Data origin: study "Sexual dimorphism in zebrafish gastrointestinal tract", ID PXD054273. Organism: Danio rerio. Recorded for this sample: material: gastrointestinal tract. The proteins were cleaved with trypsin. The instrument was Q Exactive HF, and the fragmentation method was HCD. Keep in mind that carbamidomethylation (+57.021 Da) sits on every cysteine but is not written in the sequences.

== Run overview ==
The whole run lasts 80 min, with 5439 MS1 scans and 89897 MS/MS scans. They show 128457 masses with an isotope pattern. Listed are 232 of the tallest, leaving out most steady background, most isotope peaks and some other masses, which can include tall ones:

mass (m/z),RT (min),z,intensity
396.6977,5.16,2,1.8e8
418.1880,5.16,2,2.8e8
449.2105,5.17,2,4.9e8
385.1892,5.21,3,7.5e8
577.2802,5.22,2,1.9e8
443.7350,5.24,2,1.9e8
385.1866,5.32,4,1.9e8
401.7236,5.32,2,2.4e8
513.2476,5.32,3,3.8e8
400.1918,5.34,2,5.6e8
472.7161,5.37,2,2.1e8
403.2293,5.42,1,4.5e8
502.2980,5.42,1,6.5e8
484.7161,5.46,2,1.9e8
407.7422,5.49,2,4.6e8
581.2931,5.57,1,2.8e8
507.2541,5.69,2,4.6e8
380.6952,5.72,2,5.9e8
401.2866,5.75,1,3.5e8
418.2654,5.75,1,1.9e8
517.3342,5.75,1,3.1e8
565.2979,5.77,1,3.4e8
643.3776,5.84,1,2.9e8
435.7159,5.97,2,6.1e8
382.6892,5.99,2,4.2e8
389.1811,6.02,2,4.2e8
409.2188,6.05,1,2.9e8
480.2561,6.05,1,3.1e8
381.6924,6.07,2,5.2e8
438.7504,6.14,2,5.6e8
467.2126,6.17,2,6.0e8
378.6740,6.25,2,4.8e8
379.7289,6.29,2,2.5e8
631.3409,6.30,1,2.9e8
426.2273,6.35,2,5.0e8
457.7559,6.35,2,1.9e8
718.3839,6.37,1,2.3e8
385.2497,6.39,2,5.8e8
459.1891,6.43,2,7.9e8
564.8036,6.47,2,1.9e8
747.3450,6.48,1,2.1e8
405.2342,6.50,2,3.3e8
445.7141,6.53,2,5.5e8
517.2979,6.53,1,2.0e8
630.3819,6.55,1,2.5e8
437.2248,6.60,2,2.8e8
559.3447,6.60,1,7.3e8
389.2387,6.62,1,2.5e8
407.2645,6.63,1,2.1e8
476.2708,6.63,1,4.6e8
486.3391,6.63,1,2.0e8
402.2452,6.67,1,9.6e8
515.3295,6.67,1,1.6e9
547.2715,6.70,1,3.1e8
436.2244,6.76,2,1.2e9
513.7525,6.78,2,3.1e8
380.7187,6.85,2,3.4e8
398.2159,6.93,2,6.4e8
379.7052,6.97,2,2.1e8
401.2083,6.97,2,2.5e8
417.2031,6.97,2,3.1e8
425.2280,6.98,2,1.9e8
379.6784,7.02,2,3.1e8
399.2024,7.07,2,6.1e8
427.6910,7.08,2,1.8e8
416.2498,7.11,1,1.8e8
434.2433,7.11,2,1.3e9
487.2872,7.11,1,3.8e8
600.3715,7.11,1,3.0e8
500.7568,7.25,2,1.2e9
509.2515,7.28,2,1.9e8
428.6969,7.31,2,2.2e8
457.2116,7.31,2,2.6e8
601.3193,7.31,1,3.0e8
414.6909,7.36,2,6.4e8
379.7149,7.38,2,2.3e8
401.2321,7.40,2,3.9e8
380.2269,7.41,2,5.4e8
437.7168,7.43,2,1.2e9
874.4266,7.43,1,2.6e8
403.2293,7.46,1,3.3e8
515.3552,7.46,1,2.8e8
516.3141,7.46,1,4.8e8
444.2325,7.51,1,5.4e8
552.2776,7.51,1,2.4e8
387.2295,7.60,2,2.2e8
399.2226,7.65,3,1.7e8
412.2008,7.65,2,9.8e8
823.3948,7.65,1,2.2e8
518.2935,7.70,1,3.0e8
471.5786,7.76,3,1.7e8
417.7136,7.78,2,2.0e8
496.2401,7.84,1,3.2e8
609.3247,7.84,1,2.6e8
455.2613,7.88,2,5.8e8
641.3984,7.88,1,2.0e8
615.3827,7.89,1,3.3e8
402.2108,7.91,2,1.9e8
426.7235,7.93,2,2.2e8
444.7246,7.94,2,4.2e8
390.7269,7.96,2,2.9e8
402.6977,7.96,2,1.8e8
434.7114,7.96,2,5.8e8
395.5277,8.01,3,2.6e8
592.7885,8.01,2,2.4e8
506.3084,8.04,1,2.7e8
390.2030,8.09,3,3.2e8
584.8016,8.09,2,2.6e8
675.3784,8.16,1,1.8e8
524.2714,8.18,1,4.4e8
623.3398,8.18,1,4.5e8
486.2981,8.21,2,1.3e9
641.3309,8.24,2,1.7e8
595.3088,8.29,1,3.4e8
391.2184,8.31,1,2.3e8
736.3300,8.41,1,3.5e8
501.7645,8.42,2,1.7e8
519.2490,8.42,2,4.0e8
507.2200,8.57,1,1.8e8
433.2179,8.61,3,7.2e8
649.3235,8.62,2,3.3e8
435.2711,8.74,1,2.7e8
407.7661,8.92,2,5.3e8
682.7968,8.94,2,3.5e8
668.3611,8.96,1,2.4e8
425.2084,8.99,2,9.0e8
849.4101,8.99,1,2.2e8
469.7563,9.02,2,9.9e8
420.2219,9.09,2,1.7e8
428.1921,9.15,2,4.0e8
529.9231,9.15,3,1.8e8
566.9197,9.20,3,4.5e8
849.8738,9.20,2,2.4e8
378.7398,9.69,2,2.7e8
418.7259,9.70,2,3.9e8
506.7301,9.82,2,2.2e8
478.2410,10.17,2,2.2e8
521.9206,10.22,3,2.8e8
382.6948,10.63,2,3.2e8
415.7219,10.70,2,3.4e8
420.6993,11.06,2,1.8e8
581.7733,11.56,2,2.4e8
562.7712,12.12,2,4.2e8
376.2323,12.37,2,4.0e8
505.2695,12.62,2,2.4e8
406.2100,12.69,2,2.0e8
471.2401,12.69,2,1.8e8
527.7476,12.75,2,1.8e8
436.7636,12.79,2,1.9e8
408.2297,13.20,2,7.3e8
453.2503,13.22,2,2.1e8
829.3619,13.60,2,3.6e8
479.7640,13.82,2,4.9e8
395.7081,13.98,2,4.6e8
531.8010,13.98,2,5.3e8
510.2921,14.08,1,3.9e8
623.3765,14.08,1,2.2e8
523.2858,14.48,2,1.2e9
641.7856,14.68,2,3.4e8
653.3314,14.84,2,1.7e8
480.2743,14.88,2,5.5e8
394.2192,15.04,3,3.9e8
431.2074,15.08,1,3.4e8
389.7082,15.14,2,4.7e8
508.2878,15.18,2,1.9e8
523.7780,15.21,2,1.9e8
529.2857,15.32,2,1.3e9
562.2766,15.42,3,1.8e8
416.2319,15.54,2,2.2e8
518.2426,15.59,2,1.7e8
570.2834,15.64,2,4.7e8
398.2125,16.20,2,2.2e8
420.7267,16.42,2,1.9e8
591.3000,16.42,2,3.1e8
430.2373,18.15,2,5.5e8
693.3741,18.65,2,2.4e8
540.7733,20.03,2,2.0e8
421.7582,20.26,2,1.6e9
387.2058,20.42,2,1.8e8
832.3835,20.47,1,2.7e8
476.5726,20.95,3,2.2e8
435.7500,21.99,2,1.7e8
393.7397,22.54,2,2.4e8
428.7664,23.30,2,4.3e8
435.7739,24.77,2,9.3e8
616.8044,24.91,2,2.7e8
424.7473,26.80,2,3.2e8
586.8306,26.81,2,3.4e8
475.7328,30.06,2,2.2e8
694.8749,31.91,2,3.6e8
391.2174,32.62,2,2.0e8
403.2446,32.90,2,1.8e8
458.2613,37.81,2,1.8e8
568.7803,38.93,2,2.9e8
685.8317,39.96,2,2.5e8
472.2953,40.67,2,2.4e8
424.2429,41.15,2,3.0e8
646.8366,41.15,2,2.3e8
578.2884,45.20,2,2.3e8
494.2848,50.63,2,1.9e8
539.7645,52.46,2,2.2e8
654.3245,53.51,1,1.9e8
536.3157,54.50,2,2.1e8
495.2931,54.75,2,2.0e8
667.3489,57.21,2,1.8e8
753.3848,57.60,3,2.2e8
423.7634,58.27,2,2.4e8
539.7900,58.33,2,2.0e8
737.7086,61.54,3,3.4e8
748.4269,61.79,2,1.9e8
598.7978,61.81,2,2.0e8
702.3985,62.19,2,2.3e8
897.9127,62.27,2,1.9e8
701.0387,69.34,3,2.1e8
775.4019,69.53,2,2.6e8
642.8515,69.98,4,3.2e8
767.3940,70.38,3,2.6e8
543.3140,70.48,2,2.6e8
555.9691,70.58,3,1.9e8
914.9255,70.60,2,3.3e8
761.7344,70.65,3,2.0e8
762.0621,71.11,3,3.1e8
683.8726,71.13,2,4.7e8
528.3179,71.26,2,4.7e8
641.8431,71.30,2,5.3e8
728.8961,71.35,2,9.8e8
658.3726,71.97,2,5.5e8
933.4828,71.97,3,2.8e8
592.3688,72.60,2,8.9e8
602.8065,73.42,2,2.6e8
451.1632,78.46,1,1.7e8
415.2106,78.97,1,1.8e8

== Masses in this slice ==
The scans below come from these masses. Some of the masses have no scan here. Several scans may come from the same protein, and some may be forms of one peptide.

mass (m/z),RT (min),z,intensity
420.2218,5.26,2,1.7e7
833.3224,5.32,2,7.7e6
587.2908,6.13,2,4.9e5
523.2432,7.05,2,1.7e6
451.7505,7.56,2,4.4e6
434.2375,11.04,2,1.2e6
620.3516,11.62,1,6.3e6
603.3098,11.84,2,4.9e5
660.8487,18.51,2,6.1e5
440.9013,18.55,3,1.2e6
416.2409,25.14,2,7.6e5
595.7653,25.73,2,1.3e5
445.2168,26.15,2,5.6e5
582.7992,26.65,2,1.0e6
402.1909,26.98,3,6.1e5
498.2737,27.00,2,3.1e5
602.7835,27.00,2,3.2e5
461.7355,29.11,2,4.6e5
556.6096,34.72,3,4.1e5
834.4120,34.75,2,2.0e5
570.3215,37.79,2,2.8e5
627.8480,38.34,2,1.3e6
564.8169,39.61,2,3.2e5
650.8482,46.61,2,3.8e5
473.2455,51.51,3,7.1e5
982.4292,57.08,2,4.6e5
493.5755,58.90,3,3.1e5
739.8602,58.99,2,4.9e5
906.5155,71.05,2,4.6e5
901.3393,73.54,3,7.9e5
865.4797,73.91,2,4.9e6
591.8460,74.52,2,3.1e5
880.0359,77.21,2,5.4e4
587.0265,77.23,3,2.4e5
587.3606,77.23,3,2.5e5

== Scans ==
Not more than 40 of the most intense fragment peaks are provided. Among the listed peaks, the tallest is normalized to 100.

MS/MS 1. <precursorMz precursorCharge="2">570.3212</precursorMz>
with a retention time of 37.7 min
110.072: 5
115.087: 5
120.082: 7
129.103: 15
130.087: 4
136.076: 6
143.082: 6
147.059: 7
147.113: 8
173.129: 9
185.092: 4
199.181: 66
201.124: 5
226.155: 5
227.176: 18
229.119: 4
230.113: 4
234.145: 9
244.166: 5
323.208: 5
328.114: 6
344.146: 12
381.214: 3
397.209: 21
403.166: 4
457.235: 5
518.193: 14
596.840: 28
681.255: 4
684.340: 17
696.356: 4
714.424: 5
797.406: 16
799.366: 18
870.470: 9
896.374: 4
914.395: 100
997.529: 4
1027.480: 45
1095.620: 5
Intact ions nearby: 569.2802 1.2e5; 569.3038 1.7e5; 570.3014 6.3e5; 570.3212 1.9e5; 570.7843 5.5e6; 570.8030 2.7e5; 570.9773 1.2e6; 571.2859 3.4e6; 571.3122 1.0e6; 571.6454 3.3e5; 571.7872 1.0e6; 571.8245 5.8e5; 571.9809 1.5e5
Rank 1: PDDLVEVKPK
P(correct): 0.35
From: Plastin-1 isoform X1 (pls1, A0AC58GG63), if the peptide is right
Fragment assignments:
129.103 y1-H2O
130.087 y1-NH3
147.113 y1
185.092 a2
226.155 y2-H2O
244.166 y2
328.114 b3

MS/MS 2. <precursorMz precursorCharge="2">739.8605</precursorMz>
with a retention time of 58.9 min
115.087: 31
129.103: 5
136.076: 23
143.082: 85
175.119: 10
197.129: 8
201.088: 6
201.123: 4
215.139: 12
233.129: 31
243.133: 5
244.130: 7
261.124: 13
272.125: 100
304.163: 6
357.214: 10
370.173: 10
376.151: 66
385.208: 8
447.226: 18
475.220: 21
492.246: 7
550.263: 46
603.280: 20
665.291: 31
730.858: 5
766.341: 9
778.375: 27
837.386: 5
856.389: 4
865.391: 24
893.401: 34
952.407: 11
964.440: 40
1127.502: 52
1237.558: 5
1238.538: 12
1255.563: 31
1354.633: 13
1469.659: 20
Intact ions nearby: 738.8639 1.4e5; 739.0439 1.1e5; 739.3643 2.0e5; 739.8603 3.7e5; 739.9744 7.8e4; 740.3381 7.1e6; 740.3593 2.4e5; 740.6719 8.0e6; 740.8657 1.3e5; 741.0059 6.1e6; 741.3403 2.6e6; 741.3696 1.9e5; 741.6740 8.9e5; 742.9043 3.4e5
Rank 1: EDLEDLREAFNK
P(correct): 0.55
From: Plastin-1 isoform X1 (pls1, A0AC58GG63), if the peptide is right
Fragment assignments:
129.103 y1-H2O
244.130 y2-NH3
730.858 p-H2O++

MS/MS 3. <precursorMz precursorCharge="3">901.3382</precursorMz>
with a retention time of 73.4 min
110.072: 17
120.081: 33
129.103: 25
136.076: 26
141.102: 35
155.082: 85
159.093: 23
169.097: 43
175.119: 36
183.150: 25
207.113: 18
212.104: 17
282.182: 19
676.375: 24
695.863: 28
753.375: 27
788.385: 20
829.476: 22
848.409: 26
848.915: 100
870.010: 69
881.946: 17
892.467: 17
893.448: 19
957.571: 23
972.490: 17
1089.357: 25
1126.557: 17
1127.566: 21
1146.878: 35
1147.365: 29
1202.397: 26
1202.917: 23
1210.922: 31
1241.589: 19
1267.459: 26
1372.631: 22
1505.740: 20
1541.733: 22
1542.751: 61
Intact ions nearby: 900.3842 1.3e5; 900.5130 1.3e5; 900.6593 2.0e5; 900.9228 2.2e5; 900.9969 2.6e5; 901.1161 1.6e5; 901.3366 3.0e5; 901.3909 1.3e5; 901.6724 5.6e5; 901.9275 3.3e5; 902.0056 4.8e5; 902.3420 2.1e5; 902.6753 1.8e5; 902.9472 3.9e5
Rank 1: no confident match

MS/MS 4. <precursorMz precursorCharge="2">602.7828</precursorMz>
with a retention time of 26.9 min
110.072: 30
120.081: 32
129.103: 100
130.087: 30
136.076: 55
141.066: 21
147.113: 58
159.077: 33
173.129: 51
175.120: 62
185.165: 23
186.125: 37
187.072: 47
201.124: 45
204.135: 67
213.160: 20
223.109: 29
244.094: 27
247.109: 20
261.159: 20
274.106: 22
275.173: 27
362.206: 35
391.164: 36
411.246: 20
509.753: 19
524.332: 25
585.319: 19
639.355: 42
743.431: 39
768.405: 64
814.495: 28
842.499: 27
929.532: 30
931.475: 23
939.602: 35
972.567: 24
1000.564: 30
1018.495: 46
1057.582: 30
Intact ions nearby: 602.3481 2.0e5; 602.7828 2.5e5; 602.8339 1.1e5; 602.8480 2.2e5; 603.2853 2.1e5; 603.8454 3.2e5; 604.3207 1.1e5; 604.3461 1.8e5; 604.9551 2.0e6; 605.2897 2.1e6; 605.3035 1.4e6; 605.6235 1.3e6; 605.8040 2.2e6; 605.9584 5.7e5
Rank 1: GESYEDLVHR
P(correct): 0.99
From: a variant or close relative of 6-phosphofructo-2-kinase/fructose-2,6-bisphosphatase 2 (pfkfb2b, A0A8M2B1V7)
Fragment assignments:
110.072 immonium H
136.076 immonium Y
159.077 a2
175.120 y1
187.072 b2
274.106 b3
411.246 y3
509.753 y8++
524.332 y4
639.355 y5
768.405 y6
931.475 y7
1018.495 y8

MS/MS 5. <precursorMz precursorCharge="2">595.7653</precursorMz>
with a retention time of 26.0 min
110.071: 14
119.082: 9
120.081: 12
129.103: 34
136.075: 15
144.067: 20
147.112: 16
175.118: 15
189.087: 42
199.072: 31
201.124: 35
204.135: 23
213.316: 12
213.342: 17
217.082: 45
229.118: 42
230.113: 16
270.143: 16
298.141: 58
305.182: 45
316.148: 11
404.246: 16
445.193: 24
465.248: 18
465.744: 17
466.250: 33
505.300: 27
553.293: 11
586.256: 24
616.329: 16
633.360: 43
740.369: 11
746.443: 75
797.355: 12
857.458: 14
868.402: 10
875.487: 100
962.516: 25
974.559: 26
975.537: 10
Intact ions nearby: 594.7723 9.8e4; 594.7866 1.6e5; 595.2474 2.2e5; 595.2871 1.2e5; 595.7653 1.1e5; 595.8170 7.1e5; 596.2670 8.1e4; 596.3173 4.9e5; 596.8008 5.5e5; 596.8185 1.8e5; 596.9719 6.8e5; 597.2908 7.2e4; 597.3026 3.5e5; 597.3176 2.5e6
Rank 1: none found

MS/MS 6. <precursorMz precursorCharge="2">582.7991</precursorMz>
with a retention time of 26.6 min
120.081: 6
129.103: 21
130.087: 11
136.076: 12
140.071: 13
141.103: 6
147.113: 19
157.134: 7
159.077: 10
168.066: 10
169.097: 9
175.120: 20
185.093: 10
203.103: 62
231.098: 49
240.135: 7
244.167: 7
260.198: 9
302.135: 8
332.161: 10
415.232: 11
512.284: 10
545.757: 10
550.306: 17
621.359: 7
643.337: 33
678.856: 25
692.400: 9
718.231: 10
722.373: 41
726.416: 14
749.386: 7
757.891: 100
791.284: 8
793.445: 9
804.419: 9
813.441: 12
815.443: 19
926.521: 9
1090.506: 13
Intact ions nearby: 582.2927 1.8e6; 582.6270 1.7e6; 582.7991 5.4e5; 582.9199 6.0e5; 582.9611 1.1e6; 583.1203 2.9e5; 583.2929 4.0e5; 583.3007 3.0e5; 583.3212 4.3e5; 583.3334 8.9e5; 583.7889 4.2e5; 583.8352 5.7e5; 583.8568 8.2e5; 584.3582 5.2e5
Rank 1: ENQTAVEVFK
P(correct): 0.90
From: GTP-binding protein Rheb (rhebl1, Q08CD8)
Fragment assignments:
120.081 immonium F
129.103 y1-H2O
130.087 y1-NH3
147.113 y1
621.359 y5
692.400 y6
793.445 y7

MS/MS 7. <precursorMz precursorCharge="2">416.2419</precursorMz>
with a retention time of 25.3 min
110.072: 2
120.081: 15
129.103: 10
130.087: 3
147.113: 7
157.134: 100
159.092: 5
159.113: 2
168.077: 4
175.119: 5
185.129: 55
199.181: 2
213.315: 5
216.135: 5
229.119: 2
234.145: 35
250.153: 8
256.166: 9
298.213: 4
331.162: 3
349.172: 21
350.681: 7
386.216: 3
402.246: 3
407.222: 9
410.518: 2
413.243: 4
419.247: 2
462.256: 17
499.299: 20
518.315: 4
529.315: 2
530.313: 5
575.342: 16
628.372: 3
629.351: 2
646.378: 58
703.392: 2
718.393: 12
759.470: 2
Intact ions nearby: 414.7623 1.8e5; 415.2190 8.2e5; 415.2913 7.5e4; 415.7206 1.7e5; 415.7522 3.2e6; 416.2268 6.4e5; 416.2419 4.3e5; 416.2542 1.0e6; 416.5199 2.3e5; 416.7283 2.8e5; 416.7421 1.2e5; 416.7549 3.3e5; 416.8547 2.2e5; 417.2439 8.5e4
Rank 1: IAEVLMR
P(correct): 0.99
From: Peroxisomal 2,4-dienoyl-CoA reductase [(3E)-enoyl-CoA-producing] (decr2, Q6NV34)
Fragment assignments:
157.134 a2
175.119 y1
185.129 b2
413.243 b4
419.247 y3
518.315 y4
629.351 y5-H2O
718.393 y6

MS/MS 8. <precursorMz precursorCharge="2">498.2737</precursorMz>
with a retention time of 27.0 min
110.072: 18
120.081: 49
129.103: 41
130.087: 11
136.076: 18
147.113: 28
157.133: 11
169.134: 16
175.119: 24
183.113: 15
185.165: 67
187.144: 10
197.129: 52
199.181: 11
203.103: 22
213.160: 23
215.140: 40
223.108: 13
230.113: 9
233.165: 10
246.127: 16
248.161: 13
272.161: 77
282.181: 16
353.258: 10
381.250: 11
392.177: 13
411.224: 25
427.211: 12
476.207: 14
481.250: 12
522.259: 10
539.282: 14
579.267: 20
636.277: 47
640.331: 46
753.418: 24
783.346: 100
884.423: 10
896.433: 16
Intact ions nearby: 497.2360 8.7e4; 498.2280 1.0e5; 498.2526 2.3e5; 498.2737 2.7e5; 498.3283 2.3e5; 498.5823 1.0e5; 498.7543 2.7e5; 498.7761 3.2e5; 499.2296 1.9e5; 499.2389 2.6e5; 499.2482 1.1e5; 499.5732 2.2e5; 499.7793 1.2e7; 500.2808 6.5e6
Rank 1: ELLTQYTK
P(correct): 0.99
From: Signal recognition particle subunit SRP54 (srp54, Q7ZVN5)
Fragment assignments:
129.103 y1-H2O
130.087 y1-NH3
136.076 immonium Y
147.113 y1
215.140 a2
248.161 y2
411.224 y3
522.259 y4-NH3
539.282 y4
640.331 y5
753.418 y6

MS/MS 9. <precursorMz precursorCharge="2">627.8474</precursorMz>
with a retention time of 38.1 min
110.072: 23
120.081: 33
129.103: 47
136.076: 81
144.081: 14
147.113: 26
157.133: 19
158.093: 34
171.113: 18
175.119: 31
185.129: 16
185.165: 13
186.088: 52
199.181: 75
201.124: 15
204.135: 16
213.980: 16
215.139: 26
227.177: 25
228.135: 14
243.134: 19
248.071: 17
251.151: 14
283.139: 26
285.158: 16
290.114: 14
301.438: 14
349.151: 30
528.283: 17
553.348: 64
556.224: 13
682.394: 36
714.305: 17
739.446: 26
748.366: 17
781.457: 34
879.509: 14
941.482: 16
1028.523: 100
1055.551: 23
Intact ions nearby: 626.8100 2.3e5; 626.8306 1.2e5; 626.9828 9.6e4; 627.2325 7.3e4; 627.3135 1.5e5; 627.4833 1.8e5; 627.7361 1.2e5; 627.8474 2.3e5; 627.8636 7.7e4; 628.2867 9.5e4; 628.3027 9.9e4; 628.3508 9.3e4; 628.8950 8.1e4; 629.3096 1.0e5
Rank 1: LISCVEPAPLR
P(correct): 0.99
From: Protein phosphatase 6, regulatory subunit 2a (ppp6r2a, Q5RGI5)
Fragment assignments:
158.093 y1-NH3
175.119 y1
199.181 a2
227.177 b2
553.348 y5
682.394 y6
781.457 y7
941.482 y8
1028.523 y9

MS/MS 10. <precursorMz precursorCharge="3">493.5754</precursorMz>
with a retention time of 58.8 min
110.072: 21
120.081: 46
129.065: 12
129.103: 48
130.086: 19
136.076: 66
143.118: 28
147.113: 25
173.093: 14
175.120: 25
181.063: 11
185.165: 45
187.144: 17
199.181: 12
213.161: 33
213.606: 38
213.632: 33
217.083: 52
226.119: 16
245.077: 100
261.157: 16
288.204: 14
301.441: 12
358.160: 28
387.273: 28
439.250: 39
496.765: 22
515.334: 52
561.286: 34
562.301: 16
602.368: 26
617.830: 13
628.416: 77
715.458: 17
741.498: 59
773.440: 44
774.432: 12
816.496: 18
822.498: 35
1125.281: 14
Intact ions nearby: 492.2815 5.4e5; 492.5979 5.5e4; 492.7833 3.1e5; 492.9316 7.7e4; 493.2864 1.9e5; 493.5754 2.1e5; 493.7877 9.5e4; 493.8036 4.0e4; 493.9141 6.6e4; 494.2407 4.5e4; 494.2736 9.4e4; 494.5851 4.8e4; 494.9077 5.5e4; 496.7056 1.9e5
Rank 1: EDLEDLREAFNK
P(correct): 0.99
From: Plastin-1 isoform X1 (pls1, A0AC58GG63)
Fragment assignments:
120.081 immonium F
129.103 y1-H2O
130.086 y1-NH3
147.113 y1
217.083 a2
245.077 b2
261.157 y2
358.160 b3
439.250 y7++
496.765 y8++
561.286 y9++
617.830 y10++

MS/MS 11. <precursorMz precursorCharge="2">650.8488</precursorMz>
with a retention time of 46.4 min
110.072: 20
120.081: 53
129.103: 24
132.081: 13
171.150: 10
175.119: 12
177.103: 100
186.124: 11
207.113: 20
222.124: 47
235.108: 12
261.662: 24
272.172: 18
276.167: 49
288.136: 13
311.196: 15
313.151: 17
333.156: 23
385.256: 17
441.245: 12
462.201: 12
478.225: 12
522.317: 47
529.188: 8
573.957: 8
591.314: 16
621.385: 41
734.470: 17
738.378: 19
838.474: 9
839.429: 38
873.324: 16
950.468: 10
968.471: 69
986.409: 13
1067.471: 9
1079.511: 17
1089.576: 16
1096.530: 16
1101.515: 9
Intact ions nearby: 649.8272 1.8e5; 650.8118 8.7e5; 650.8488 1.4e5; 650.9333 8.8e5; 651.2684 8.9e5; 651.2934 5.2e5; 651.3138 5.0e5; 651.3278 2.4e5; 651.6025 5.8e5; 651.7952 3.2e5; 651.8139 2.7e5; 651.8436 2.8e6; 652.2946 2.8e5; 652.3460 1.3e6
Rank 1: SFEVVQVLHDK
P(correct): 0.60
Other contenders: PHPAGADNRLPR [0.05]
From: GTP-binding protein Rheb (rhebl1, Q08CD8), if the peptide is right
Fragment assignments under the best match:
110.072 immonium H
120.081 immonium F
129.103 y1-H2O
207.113 a2
235.108 b2
838.474 y7

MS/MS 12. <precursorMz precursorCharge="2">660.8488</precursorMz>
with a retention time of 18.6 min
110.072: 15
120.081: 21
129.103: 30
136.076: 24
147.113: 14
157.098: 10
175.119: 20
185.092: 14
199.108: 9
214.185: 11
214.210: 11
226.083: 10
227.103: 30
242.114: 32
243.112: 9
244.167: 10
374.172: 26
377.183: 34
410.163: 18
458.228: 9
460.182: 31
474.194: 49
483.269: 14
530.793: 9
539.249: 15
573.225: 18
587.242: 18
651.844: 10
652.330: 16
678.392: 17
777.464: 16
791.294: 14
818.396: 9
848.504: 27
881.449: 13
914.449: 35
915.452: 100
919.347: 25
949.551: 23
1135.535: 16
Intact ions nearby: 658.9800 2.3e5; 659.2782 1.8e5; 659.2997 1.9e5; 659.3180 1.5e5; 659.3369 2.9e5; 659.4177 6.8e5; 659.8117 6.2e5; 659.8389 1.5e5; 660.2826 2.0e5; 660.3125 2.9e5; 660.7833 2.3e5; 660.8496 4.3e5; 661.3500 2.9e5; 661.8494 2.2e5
Relative to scan 6, this peptide measures about 156.10 Da heavier. Shifted by that mass: that scan's y5 to 777.464 (y6 here), y6 to 848.504 (y7 here), y7 to 949.551 (y8 here).
Rank 1: ENQTAVEVFKR
P(correct): 0.99
From: GTP-binding protein Rheb (rhebl1, Q08CD8)
Fragment assignments:
120.081 immonium F
175.119 y1
226.083 b2-H2O
530.793 y9-NH3++
651.844 p-H2O++
652.330 p-NH3++
678.392 y5
777.464 y6
848.504 y7
949.551 y8

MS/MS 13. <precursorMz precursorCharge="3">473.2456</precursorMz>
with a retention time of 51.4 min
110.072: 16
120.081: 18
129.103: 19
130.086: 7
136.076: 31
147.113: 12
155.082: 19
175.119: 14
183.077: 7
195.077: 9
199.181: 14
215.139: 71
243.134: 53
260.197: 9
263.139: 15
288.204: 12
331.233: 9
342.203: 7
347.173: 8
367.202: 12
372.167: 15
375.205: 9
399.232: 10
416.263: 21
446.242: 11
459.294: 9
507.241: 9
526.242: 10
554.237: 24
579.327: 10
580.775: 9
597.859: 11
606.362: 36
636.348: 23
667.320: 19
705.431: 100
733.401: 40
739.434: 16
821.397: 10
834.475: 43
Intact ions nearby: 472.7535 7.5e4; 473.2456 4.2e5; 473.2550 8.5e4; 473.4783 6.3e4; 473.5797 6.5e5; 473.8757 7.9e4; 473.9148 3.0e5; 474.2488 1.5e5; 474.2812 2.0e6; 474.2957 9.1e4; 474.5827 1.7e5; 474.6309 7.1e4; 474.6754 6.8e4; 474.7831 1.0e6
Rank 1: EASFHLPGYQIR
P(correct): 0.99
From: Plastin-1 isoform X1 (pls1, A0AC58GG63)
Fragment assignments:
110.072 immonium H
120.081 immonium F
136.076 immonium Y
175.119 y1
183.077 b2-H2O
288.204 y2
367.202 y6++
372.167 int. SFH
399.232 y3-NH3
416.263 y3
554.237 b5-H2O
579.327 y4
636.348 y5
667.320 b6-H2O
733.401 y6
821.397 b8-H2O

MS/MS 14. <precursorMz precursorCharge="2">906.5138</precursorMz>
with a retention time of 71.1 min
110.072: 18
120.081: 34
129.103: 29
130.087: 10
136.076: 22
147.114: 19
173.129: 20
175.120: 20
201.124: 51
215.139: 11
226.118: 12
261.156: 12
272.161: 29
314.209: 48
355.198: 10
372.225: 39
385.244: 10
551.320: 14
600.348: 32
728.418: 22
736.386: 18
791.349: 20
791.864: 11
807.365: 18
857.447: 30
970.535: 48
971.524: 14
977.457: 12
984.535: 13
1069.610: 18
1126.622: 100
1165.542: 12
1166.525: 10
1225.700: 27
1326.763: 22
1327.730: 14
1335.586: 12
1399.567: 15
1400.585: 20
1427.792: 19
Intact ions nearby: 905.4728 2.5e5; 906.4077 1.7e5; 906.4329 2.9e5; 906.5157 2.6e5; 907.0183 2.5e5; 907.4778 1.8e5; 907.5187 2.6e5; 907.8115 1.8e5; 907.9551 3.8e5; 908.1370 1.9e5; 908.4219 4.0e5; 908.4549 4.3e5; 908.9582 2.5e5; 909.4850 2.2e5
Rank 1: SAILTTVGVLEQPLGSAR
P(correct): 0.98
From: Protein phosphatase 6, regulatory subunit 2a (ppp6r2a, Q5RGI5)
Fragment assignments:
173.129 int. TV-CO
175.120 y1
201.124 int. TV
215.139 int. LT
226.118 int. QP
272.161 b3
355.198 int. PLGS
385.244 b4
600.348 y6
728.418 y7
857.447 y8
970.535 y9
1069.610 y10
1126.622 y11
1225.700 y12
1326.763 y13
1427.792 y14

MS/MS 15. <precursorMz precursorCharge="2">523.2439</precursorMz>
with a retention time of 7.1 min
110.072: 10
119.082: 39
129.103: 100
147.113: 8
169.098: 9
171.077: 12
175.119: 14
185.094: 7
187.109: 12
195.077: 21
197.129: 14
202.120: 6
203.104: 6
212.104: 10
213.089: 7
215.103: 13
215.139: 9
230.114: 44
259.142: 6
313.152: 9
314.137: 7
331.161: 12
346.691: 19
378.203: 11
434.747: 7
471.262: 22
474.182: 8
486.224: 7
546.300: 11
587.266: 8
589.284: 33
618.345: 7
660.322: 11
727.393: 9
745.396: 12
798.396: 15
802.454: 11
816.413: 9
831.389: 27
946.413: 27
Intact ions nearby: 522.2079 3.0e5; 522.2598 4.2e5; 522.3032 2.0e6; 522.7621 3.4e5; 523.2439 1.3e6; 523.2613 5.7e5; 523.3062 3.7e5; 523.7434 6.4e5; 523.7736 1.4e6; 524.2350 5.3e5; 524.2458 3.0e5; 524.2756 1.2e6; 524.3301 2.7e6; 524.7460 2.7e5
Rank 1: VDGNAPSEEK
P(correct): 0.99
From: GTP-binding protein Rheb (rhebl1, Q08CD8)
Fragment assignments:
129.103 y1-H2O
147.113 y1
187.109 a2
215.103 b2
314.137 int. PSE
589.284 y5
660.322 y6
831.389 y8
946.413 y9

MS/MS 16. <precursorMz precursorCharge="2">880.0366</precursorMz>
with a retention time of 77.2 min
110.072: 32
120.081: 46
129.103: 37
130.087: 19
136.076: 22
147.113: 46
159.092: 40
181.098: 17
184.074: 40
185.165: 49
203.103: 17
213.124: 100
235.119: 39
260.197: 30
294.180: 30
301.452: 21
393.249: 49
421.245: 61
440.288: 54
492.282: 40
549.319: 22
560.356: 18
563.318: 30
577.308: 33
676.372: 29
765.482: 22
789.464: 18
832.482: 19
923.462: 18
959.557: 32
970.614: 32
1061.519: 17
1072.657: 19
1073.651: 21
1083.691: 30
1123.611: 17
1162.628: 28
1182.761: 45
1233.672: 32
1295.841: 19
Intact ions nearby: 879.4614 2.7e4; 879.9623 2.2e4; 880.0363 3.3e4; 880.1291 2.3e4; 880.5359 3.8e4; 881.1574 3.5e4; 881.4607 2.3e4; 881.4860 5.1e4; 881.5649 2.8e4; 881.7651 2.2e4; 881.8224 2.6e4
Rank 1: AGTPHLVLGLLWQIIK
P(correct): 0.99
From: Plastin-1 isoform X1 (pls1, A0AC58GG63)
Fragment assignments:
110.072 immonium H
129.103 y1-H2O
130.087 y1-NH3
147.113 y1
159.092 immonium W
260.197 y2
560.356 int. PHLVL
577.308 b6
676.372 b7
765.482 y13++
789.464 b8
959.557 b10
970.614 y8
1072.657 b11
1073.651 b11 isotope
1083.691 y9
1182.761 y10
1295.841 y11

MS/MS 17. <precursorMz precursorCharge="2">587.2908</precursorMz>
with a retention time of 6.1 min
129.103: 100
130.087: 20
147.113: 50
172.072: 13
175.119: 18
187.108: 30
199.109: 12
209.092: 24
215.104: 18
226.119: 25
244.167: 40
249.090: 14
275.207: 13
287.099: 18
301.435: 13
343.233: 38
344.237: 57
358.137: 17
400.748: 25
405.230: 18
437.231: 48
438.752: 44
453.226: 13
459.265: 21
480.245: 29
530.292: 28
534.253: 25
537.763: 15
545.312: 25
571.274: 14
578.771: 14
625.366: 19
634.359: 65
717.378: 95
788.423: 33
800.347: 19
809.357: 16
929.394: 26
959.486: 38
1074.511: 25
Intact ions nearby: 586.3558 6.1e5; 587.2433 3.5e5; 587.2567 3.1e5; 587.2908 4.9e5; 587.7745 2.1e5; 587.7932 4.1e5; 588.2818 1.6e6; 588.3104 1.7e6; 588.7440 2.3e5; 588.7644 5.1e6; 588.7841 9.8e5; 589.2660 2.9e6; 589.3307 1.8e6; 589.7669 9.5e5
Against scan 15, the neutral mass is about 128.09 Da heavier. The peaks in common include scan 15's b2 and y1. Moved by the same mass: scan 15's y5 to 717.378 (y6 here), y6 to 788.423 (y7 here), y8 to 959.486 (y9 here), y9 to 1074.511 (y10 here).
Rank 1: VDGNAPSEEKK
P(correct): 0.99
From: GTP-binding protein Rheb (rhebl1, Q08CD8)
Fragment assignments:
129.103 y1-H2O
130.087 y1-NH3
147.113 y1
187.108 a2
215.104 b2
275.207 y2
287.099 int. DGN
358.137 int. DGNA
480.245 y9++
537.763 y10++
571.274 int. PSEEK
578.771 p-NH3++
717.378 y6
788.423 y7
959.486 y9
1074.511 y10

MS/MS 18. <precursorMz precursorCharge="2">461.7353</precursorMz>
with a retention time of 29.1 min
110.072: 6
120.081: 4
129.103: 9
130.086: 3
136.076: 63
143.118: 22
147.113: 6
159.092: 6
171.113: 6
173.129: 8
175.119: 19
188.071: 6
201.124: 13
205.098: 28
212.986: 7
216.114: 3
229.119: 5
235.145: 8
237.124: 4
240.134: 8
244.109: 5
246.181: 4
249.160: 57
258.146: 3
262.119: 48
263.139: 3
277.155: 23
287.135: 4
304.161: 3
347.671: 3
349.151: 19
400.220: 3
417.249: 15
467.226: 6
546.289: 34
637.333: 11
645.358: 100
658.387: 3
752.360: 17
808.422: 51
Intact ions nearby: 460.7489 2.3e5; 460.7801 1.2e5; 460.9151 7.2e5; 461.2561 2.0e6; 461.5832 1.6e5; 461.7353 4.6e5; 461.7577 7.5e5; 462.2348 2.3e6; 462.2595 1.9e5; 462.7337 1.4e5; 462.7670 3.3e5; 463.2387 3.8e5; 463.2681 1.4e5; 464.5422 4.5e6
Rank 1: GLDGLYER
P(correct): 0.80
From: Fructose-bisphosphate aldolase (aldoaa, Q803Q7), if the peptide is right
Fragment assignments:
136.076 immonium Y
143.118 a2
171.113 b2
175.119 y1
258.146 a3
287.135 y2-NH3
304.161 y2
467.226 y3
637.333 y5
752.360 y6

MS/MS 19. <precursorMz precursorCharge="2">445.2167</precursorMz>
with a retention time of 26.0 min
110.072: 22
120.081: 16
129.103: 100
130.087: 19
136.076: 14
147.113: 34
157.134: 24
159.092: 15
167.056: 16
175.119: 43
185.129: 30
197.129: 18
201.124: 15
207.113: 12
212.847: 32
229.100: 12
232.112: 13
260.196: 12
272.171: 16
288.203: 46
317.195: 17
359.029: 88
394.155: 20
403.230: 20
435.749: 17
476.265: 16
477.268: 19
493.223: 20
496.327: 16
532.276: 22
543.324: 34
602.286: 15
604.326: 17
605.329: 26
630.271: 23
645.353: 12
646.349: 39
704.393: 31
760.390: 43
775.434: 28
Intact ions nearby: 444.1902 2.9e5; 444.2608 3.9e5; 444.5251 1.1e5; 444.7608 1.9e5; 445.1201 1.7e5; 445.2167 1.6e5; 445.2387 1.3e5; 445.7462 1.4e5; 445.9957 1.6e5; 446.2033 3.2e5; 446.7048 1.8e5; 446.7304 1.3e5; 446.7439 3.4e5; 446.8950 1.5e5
Rank 1: EDLEDLR
P(correct): 0.95
From: Plastin-1 isoform X1 (pls1, A0AC58GG63)
Fragment assignments:
175.119 y1
288.203 y2
403.230 y3
532.276 y4
645.353 y5
760.390 y6

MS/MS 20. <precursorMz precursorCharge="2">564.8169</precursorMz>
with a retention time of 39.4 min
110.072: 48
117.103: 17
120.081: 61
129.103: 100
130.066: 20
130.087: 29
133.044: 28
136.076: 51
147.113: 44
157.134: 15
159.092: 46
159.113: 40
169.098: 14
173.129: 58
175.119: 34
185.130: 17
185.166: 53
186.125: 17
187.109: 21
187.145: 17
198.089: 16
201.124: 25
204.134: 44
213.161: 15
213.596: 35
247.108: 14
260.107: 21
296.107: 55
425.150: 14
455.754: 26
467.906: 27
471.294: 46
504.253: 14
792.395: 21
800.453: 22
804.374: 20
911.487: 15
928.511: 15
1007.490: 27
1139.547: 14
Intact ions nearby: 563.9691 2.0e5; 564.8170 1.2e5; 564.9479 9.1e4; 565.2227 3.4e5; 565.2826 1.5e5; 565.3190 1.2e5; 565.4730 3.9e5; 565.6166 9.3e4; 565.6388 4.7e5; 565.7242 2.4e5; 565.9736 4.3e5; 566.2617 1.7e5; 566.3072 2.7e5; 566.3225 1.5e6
Rank 1: SIQESLPNLK
P(correct): 0.90
From: beta-N-acetylhexosaminidase (hexd, F1R118)
Fragment assignments:
129.103 y1-H2O
130.087 y1-NH3
147.113 y1
173.129 a2
201.124 b2
455.754 y8-H2O++
471.294 y4
800.453 y7
911.487 y8-NH3
928.511 y8

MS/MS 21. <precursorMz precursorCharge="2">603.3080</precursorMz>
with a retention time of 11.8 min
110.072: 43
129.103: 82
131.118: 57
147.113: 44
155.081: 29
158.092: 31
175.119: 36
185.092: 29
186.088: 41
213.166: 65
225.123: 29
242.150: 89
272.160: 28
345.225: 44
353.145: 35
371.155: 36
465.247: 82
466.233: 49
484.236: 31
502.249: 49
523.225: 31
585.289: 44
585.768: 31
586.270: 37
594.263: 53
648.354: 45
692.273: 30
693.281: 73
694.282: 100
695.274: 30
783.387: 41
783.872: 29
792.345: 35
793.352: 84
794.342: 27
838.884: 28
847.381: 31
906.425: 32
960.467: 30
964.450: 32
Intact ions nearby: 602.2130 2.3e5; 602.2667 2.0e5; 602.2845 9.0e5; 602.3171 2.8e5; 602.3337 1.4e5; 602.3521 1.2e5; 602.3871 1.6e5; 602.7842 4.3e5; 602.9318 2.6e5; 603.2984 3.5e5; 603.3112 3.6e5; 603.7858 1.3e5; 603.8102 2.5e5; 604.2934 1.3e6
Rank 1: IQVWHEEHK
P(correct): 0.90
From: Moesin a (msna, Q66I42)
Fragment assignments:
110.072 immonium H
129.103 y1-H2O
147.113 y1
225.123 b2-NH3
242.150 b2
847.381 y6-H2O
964.450 y7

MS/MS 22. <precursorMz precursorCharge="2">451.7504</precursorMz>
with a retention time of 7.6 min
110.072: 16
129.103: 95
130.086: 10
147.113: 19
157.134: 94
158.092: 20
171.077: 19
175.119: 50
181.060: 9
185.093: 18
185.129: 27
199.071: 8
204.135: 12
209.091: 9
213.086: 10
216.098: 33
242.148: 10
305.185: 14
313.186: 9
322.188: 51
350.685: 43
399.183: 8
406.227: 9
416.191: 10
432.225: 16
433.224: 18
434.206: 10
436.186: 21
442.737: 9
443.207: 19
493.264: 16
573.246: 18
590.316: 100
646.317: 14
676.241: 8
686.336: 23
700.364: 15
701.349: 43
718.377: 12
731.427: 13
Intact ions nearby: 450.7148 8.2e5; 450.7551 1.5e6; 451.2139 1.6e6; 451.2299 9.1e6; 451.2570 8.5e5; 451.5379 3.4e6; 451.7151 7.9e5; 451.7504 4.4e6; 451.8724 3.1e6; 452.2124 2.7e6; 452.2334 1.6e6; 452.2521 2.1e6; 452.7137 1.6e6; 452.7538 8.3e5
Rank 1: AIQPSTTGK
P(correct): 0.99
From: Moesin a (msna, Q66I42)
Fragment assignments:
129.103 y1-H2O
130.086 y1-NH3
147.113 y1
157.134 a2
185.093 int. PS
185.129 b2
204.135 y2
242.148 int. IQ
305.185 y3
313.186 b3
350.685 y7-H2O++
406.227 y4
442.737 p-H2O++
493.264 y5
590.316 y6
700.364 y7-H2O
701.349 y7-NH3
718.377 y7

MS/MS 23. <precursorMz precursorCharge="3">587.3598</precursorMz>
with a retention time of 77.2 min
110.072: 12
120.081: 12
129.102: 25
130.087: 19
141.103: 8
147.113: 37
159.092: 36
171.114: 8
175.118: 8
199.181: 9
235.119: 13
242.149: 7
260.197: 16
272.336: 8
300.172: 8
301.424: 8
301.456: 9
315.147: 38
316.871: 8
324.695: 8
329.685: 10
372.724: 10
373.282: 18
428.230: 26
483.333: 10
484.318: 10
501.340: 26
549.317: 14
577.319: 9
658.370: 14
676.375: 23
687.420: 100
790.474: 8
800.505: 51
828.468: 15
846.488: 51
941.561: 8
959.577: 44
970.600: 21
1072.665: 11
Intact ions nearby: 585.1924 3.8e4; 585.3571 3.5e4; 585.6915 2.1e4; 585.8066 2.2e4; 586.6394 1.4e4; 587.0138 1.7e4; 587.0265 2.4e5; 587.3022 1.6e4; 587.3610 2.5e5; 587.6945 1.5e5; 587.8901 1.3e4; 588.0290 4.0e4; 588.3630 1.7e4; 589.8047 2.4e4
Rank 1: AGTPHLVLGLLWQIIK via the M+1 peak
P(correct): 0.99
From: Plastin-1 isoform X1 (pls1, A0AC58GG63)
Fragment assignments:
110.072 immonium H
129.102 y1-H2O
130.087 y1-NH3
147.113 y1
159.092 immonium W
171.114 int. LG
235.119 int. PH
242.149 int. QI
260.197 y2
300.172 int. LW
315.147 int. WQ
329.685 b7-H2O++
373.282 y3
428.230 int. LWQ
483.333 y4-H2O
484.318 y4-NH3
501.340 y4
549.317 a6
577.319 b6
658.370 b7-H2O
676.375 b7
687.420 y5
800.505 y6
828.468 b9-H2O
846.488 b9
941.561 b10-H2O
959.577 b10
970.600 y8
1072.665 b11

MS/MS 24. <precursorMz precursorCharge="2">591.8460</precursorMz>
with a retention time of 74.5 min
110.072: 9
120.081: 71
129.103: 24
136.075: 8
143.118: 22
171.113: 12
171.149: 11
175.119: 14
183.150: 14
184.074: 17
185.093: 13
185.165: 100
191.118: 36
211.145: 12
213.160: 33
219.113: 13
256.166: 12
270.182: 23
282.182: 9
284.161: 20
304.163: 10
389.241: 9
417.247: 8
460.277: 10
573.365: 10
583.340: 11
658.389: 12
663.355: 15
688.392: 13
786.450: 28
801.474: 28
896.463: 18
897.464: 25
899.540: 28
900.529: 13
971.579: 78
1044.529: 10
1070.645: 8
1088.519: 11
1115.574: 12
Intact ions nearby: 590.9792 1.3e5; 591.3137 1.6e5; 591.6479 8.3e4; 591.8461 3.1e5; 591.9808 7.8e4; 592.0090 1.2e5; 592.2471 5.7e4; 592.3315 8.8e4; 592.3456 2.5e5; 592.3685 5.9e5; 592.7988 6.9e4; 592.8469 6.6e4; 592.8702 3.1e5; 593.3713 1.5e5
Rank 1: [+42.0106]-AAVLQQILER
P(correct): 0.99
From: Nucleoprotein TPR (tprb, Q5RI09)
Fragment assignments:
175.119 y1
185.093 b2
256.166 a3
284.161 b3
304.163 y2
417.247 y3
583.340 p-NH3++
658.389 y5
786.450 y6
899.540 y7
Probable co-eluting peptide: LVGLLDLALEK [z=2] - b2 213.160, b3 270.182, y3 389.241, y4 460.277, y5 573.365, y6 688.392, y7 801.474, y9 971.579, y10 1070.645

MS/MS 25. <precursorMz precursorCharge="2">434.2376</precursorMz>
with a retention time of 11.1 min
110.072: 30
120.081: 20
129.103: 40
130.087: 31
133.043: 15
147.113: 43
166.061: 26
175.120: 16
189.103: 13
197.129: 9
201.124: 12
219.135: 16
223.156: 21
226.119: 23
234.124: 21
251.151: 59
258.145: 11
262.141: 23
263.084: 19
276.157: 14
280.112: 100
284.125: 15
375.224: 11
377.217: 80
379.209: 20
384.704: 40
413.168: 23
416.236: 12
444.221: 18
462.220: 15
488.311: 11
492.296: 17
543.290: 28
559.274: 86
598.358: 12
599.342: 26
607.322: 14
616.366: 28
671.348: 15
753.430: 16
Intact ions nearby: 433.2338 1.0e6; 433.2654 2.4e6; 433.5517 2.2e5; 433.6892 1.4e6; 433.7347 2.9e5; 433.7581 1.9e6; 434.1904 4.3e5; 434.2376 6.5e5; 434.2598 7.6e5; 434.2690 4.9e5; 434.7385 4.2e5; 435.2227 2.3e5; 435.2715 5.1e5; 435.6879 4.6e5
Rank 1: VPQVGPDR
P(correct): 0.90
From: Eukaryotic translation initiation factor 3 subunit B (eif3ba, X1WET9)
Fragment assignments:
175.120 y1
197.129 b2
384.704 y7++
444.221 y4
543.290 y5
671.348 y6

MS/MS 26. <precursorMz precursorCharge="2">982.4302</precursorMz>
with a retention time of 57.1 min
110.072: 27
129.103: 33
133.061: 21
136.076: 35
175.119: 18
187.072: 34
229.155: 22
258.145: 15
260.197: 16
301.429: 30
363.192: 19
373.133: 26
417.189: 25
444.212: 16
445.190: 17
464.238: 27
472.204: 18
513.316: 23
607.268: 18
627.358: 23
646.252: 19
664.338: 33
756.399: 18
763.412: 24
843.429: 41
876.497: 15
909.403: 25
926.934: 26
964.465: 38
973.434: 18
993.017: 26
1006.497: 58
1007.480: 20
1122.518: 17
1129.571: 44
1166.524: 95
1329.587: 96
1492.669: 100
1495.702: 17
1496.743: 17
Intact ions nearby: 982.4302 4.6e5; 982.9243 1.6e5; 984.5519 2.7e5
Rank 1: ADEGVYYCYSENPLGAR
P(correct): 0.99
From: V-set and immunoglobulin domain-containing protein 10 (vsig10, B0CLX4)
Fragment assignments:
136.076 immonium Y
175.119 y1
187.072 b2
373.133 b4
444.212 a5
472.204 b5
513.316 y5
627.358 y6
756.399 y7
843.429 y8
973.434 p-H2O++
1006.497 y9
1166.524 y10
1329.587 y11
1492.669 y12

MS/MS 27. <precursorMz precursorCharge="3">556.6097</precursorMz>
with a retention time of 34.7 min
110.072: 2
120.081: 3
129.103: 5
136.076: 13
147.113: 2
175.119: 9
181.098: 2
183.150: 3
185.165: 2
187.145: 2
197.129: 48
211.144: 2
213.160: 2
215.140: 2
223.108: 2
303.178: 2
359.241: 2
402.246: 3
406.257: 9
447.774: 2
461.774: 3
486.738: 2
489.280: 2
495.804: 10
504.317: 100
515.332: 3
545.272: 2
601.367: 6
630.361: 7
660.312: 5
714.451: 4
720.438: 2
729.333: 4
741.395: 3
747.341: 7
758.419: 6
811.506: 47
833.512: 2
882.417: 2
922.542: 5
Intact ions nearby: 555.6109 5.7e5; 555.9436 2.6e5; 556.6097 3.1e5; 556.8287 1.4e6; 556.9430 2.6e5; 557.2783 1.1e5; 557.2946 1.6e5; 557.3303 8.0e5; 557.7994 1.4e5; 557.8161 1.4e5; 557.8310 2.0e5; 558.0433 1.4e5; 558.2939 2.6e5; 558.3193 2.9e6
Rank 1: RYPGGESYQDLVQR
P(correct): 0.99
From: 6-phosphofructo-2-kinase/fructose-2,6-bisphosphatase 2 (pfkfb2b, A0A8M2B1V7)
Fragment assignments:
136.076 immonium Y
175.119 y1
303.178 y2
402.246 y3
515.332 y4
630.361 y5
660.312 b6
729.333 b7-H2O
741.395 y6-NH3
747.341 b7
758.419 y6

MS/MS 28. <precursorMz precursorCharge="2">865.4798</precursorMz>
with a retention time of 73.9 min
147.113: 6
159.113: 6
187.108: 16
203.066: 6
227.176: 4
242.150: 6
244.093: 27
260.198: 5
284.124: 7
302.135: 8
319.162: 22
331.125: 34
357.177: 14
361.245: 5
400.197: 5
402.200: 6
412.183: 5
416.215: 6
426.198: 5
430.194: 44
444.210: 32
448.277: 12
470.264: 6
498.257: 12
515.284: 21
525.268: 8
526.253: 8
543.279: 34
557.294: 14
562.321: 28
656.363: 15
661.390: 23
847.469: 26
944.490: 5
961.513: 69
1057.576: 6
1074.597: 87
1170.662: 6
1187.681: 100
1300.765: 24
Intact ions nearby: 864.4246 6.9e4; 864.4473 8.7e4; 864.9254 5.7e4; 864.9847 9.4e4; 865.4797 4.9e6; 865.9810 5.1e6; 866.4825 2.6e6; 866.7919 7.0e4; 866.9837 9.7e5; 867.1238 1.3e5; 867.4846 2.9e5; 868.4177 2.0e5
Rank 1: VSDQIIINWVNSTLK
P(correct): 0.99
From: Plastin-1 isoform X1 (pls1, A0AC58GG63)
Fragment assignments:
147.113 y1
159.113 a2
187.108 b2
203.066 int. SD
227.176 int. II
242.150 int. QI
244.093 int. DQ
260.198 y2
284.124 b3-H2O
302.135 b3
331.125 int. SDQ
357.177 int. DQI
361.245 y3
400.197 int. NWV
402.200 a4
412.183 b4-H2O
416.215 int. NSTL
430.194 b4
444.210 int. SDQI
448.277 y4
470.264 int. DQII
515.284 a5
525.268 b5-H2O
526.253 b5-NH3
543.279 b5
562.321 y5
656.363 b6
661.390 y6
847.469 y7
944.490 y8-NH3
961.513 y8
1057.576 y9-NH3
1074.597 y9
1170.662 y10-NH3
1187.681 y10
1300.765 y11

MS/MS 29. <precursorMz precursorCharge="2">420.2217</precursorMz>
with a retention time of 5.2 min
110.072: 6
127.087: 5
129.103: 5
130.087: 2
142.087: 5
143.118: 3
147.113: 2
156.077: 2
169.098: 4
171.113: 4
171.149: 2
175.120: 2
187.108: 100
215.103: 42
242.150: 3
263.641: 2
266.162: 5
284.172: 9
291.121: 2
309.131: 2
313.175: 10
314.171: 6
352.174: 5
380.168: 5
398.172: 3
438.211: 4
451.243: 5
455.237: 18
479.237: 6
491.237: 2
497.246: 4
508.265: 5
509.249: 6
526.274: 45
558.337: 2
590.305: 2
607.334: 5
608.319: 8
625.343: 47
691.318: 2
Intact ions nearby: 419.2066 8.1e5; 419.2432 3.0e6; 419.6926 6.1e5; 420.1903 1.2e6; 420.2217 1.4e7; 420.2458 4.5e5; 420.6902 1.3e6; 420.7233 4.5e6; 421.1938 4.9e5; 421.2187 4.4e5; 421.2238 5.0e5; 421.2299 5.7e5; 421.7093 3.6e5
Rank 1: DVVAGNHK
P(correct): 0.99
From: Plastin-1 isoform X1 (pls1, A0AC58GG63)
Fragment assignments:
110.072 immonium H
129.103 y1-H2O
130.087 y1-NH3
143.118 int. VA-CO
147.113 y1
171.113 int. VA
187.108 a2
215.103 b2
263.641 y5++
266.162 y2-H2O
284.172 y2
309.131 int. GNH
313.175 y6++
314.171 b3
380.168 int. AGNH
438.211 y4-NH3
455.237 y4
509.249 y5-NH3
526.274 y5
608.319 y6-NH3
625.343 y6

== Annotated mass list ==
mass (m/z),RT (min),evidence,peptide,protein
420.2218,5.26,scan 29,DVVAGNHK,pls1
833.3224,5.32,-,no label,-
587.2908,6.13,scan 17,VDGNAPSEEKK,rhebl1
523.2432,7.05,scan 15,VDGNAPSEEK,rhebl1
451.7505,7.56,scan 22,AIQPSTTGK,msna
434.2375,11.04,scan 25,VPQVGPDR,eif3ba
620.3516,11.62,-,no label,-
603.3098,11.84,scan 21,IQVWHEEHK,msna
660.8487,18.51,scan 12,ENQTAVEVFKR,rhebl1
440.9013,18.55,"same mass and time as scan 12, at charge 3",ENQTAVEVFKR,rhebl1
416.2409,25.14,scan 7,IAEVLMR,decr2
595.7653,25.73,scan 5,no label,-
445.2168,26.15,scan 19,EDLEDLR,pls1
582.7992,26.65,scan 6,ENQTAVEVFK,rhebl1
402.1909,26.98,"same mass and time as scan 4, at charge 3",GESYEDLVHR,a variant or close relative of pfkfb2b
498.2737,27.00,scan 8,ELLTQYTK,srp54
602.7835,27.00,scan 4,GESYEDLVHR,a variant or close relative of pfkfb2b
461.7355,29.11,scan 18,GLDGLYER (uncertain),"aldoaa, if the peptide is right"
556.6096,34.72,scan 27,RYPGGESYQDLVQR,pfkfb2b
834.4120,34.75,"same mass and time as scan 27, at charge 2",RYPGGESYQDLVQR,pfkfb2b
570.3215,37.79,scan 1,PDDLVEVKPK (only a guess),"pls1, if the peptide is right"
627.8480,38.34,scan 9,LISCVEPAPLR,ppp6r2a
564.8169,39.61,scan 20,SIQESLPNLK,hexd
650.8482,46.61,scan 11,SFEVVQVLHDK (uncertain),"rhebl1, if the peptide is right"
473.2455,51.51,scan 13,EASFHLPGYQIR,pls1
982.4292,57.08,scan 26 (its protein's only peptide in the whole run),ADEGVYYCYSENPLGAR,vsig10 (rests on one peptide)
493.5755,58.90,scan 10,EDLEDLREAFNK,pls1
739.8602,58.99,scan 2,EDLEDLREAFNK (uncertain),"pls1, if the peptide is right"
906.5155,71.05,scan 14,SAILTTVGVLEQPLGSAR,ppp6r2a
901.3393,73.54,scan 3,no label,-
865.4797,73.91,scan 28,VSDQIIINWVNSTLK,pls1
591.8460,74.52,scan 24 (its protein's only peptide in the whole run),[+42.0106]-AAVLQQILER,tprb (rests on one peptide)
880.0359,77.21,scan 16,AGTPHLVLGLLWQIIK,pls1
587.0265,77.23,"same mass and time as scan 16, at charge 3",AGTPHLVLGLLWQIIK,pls1
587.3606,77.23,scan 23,AGTPHLVLGLLWQIIK via the M+1 peak,pls1

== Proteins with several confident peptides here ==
- Scans 4 and 27: 2 peptides of 6-phosphofructo-2-kinase/fructose-2,6-bisphosphatase 2 (pfkfb2b, A0A8M2B1V7) or of its close relatives.
- Scans 6, 12, 15 and 17: 4 peptides of GTP-binding protein Rheb (rhebl1, Q08CD8). These scans cover residues 152-162 and 170-180 of its 184 residues. Scan 11 may belong here too.
- Scans 9 and 14: 2 peptides of Protein phosphatase 6, regulatory subunit 2a (ppp6r2a, Q5RGI5). These scans cover residues 169-179 and 326-343 of its 878 residues.
- Scans 10, 13, 16, 19, 23, 28 and 29: 6 peptides of Plastin-1 isoform X1 (pls1, A0AC58GG63). These scans cover residues 48-59, 79-90, 255-270, 391-398 and 552-566 of its 665 residues. Scans 1 and 2 may belong here too.
- Scans 21 and 22: 2 peptides of Moesin a (msna, Q66I42). These scans cover residues 19-27 and 172-180 of its 579 residues.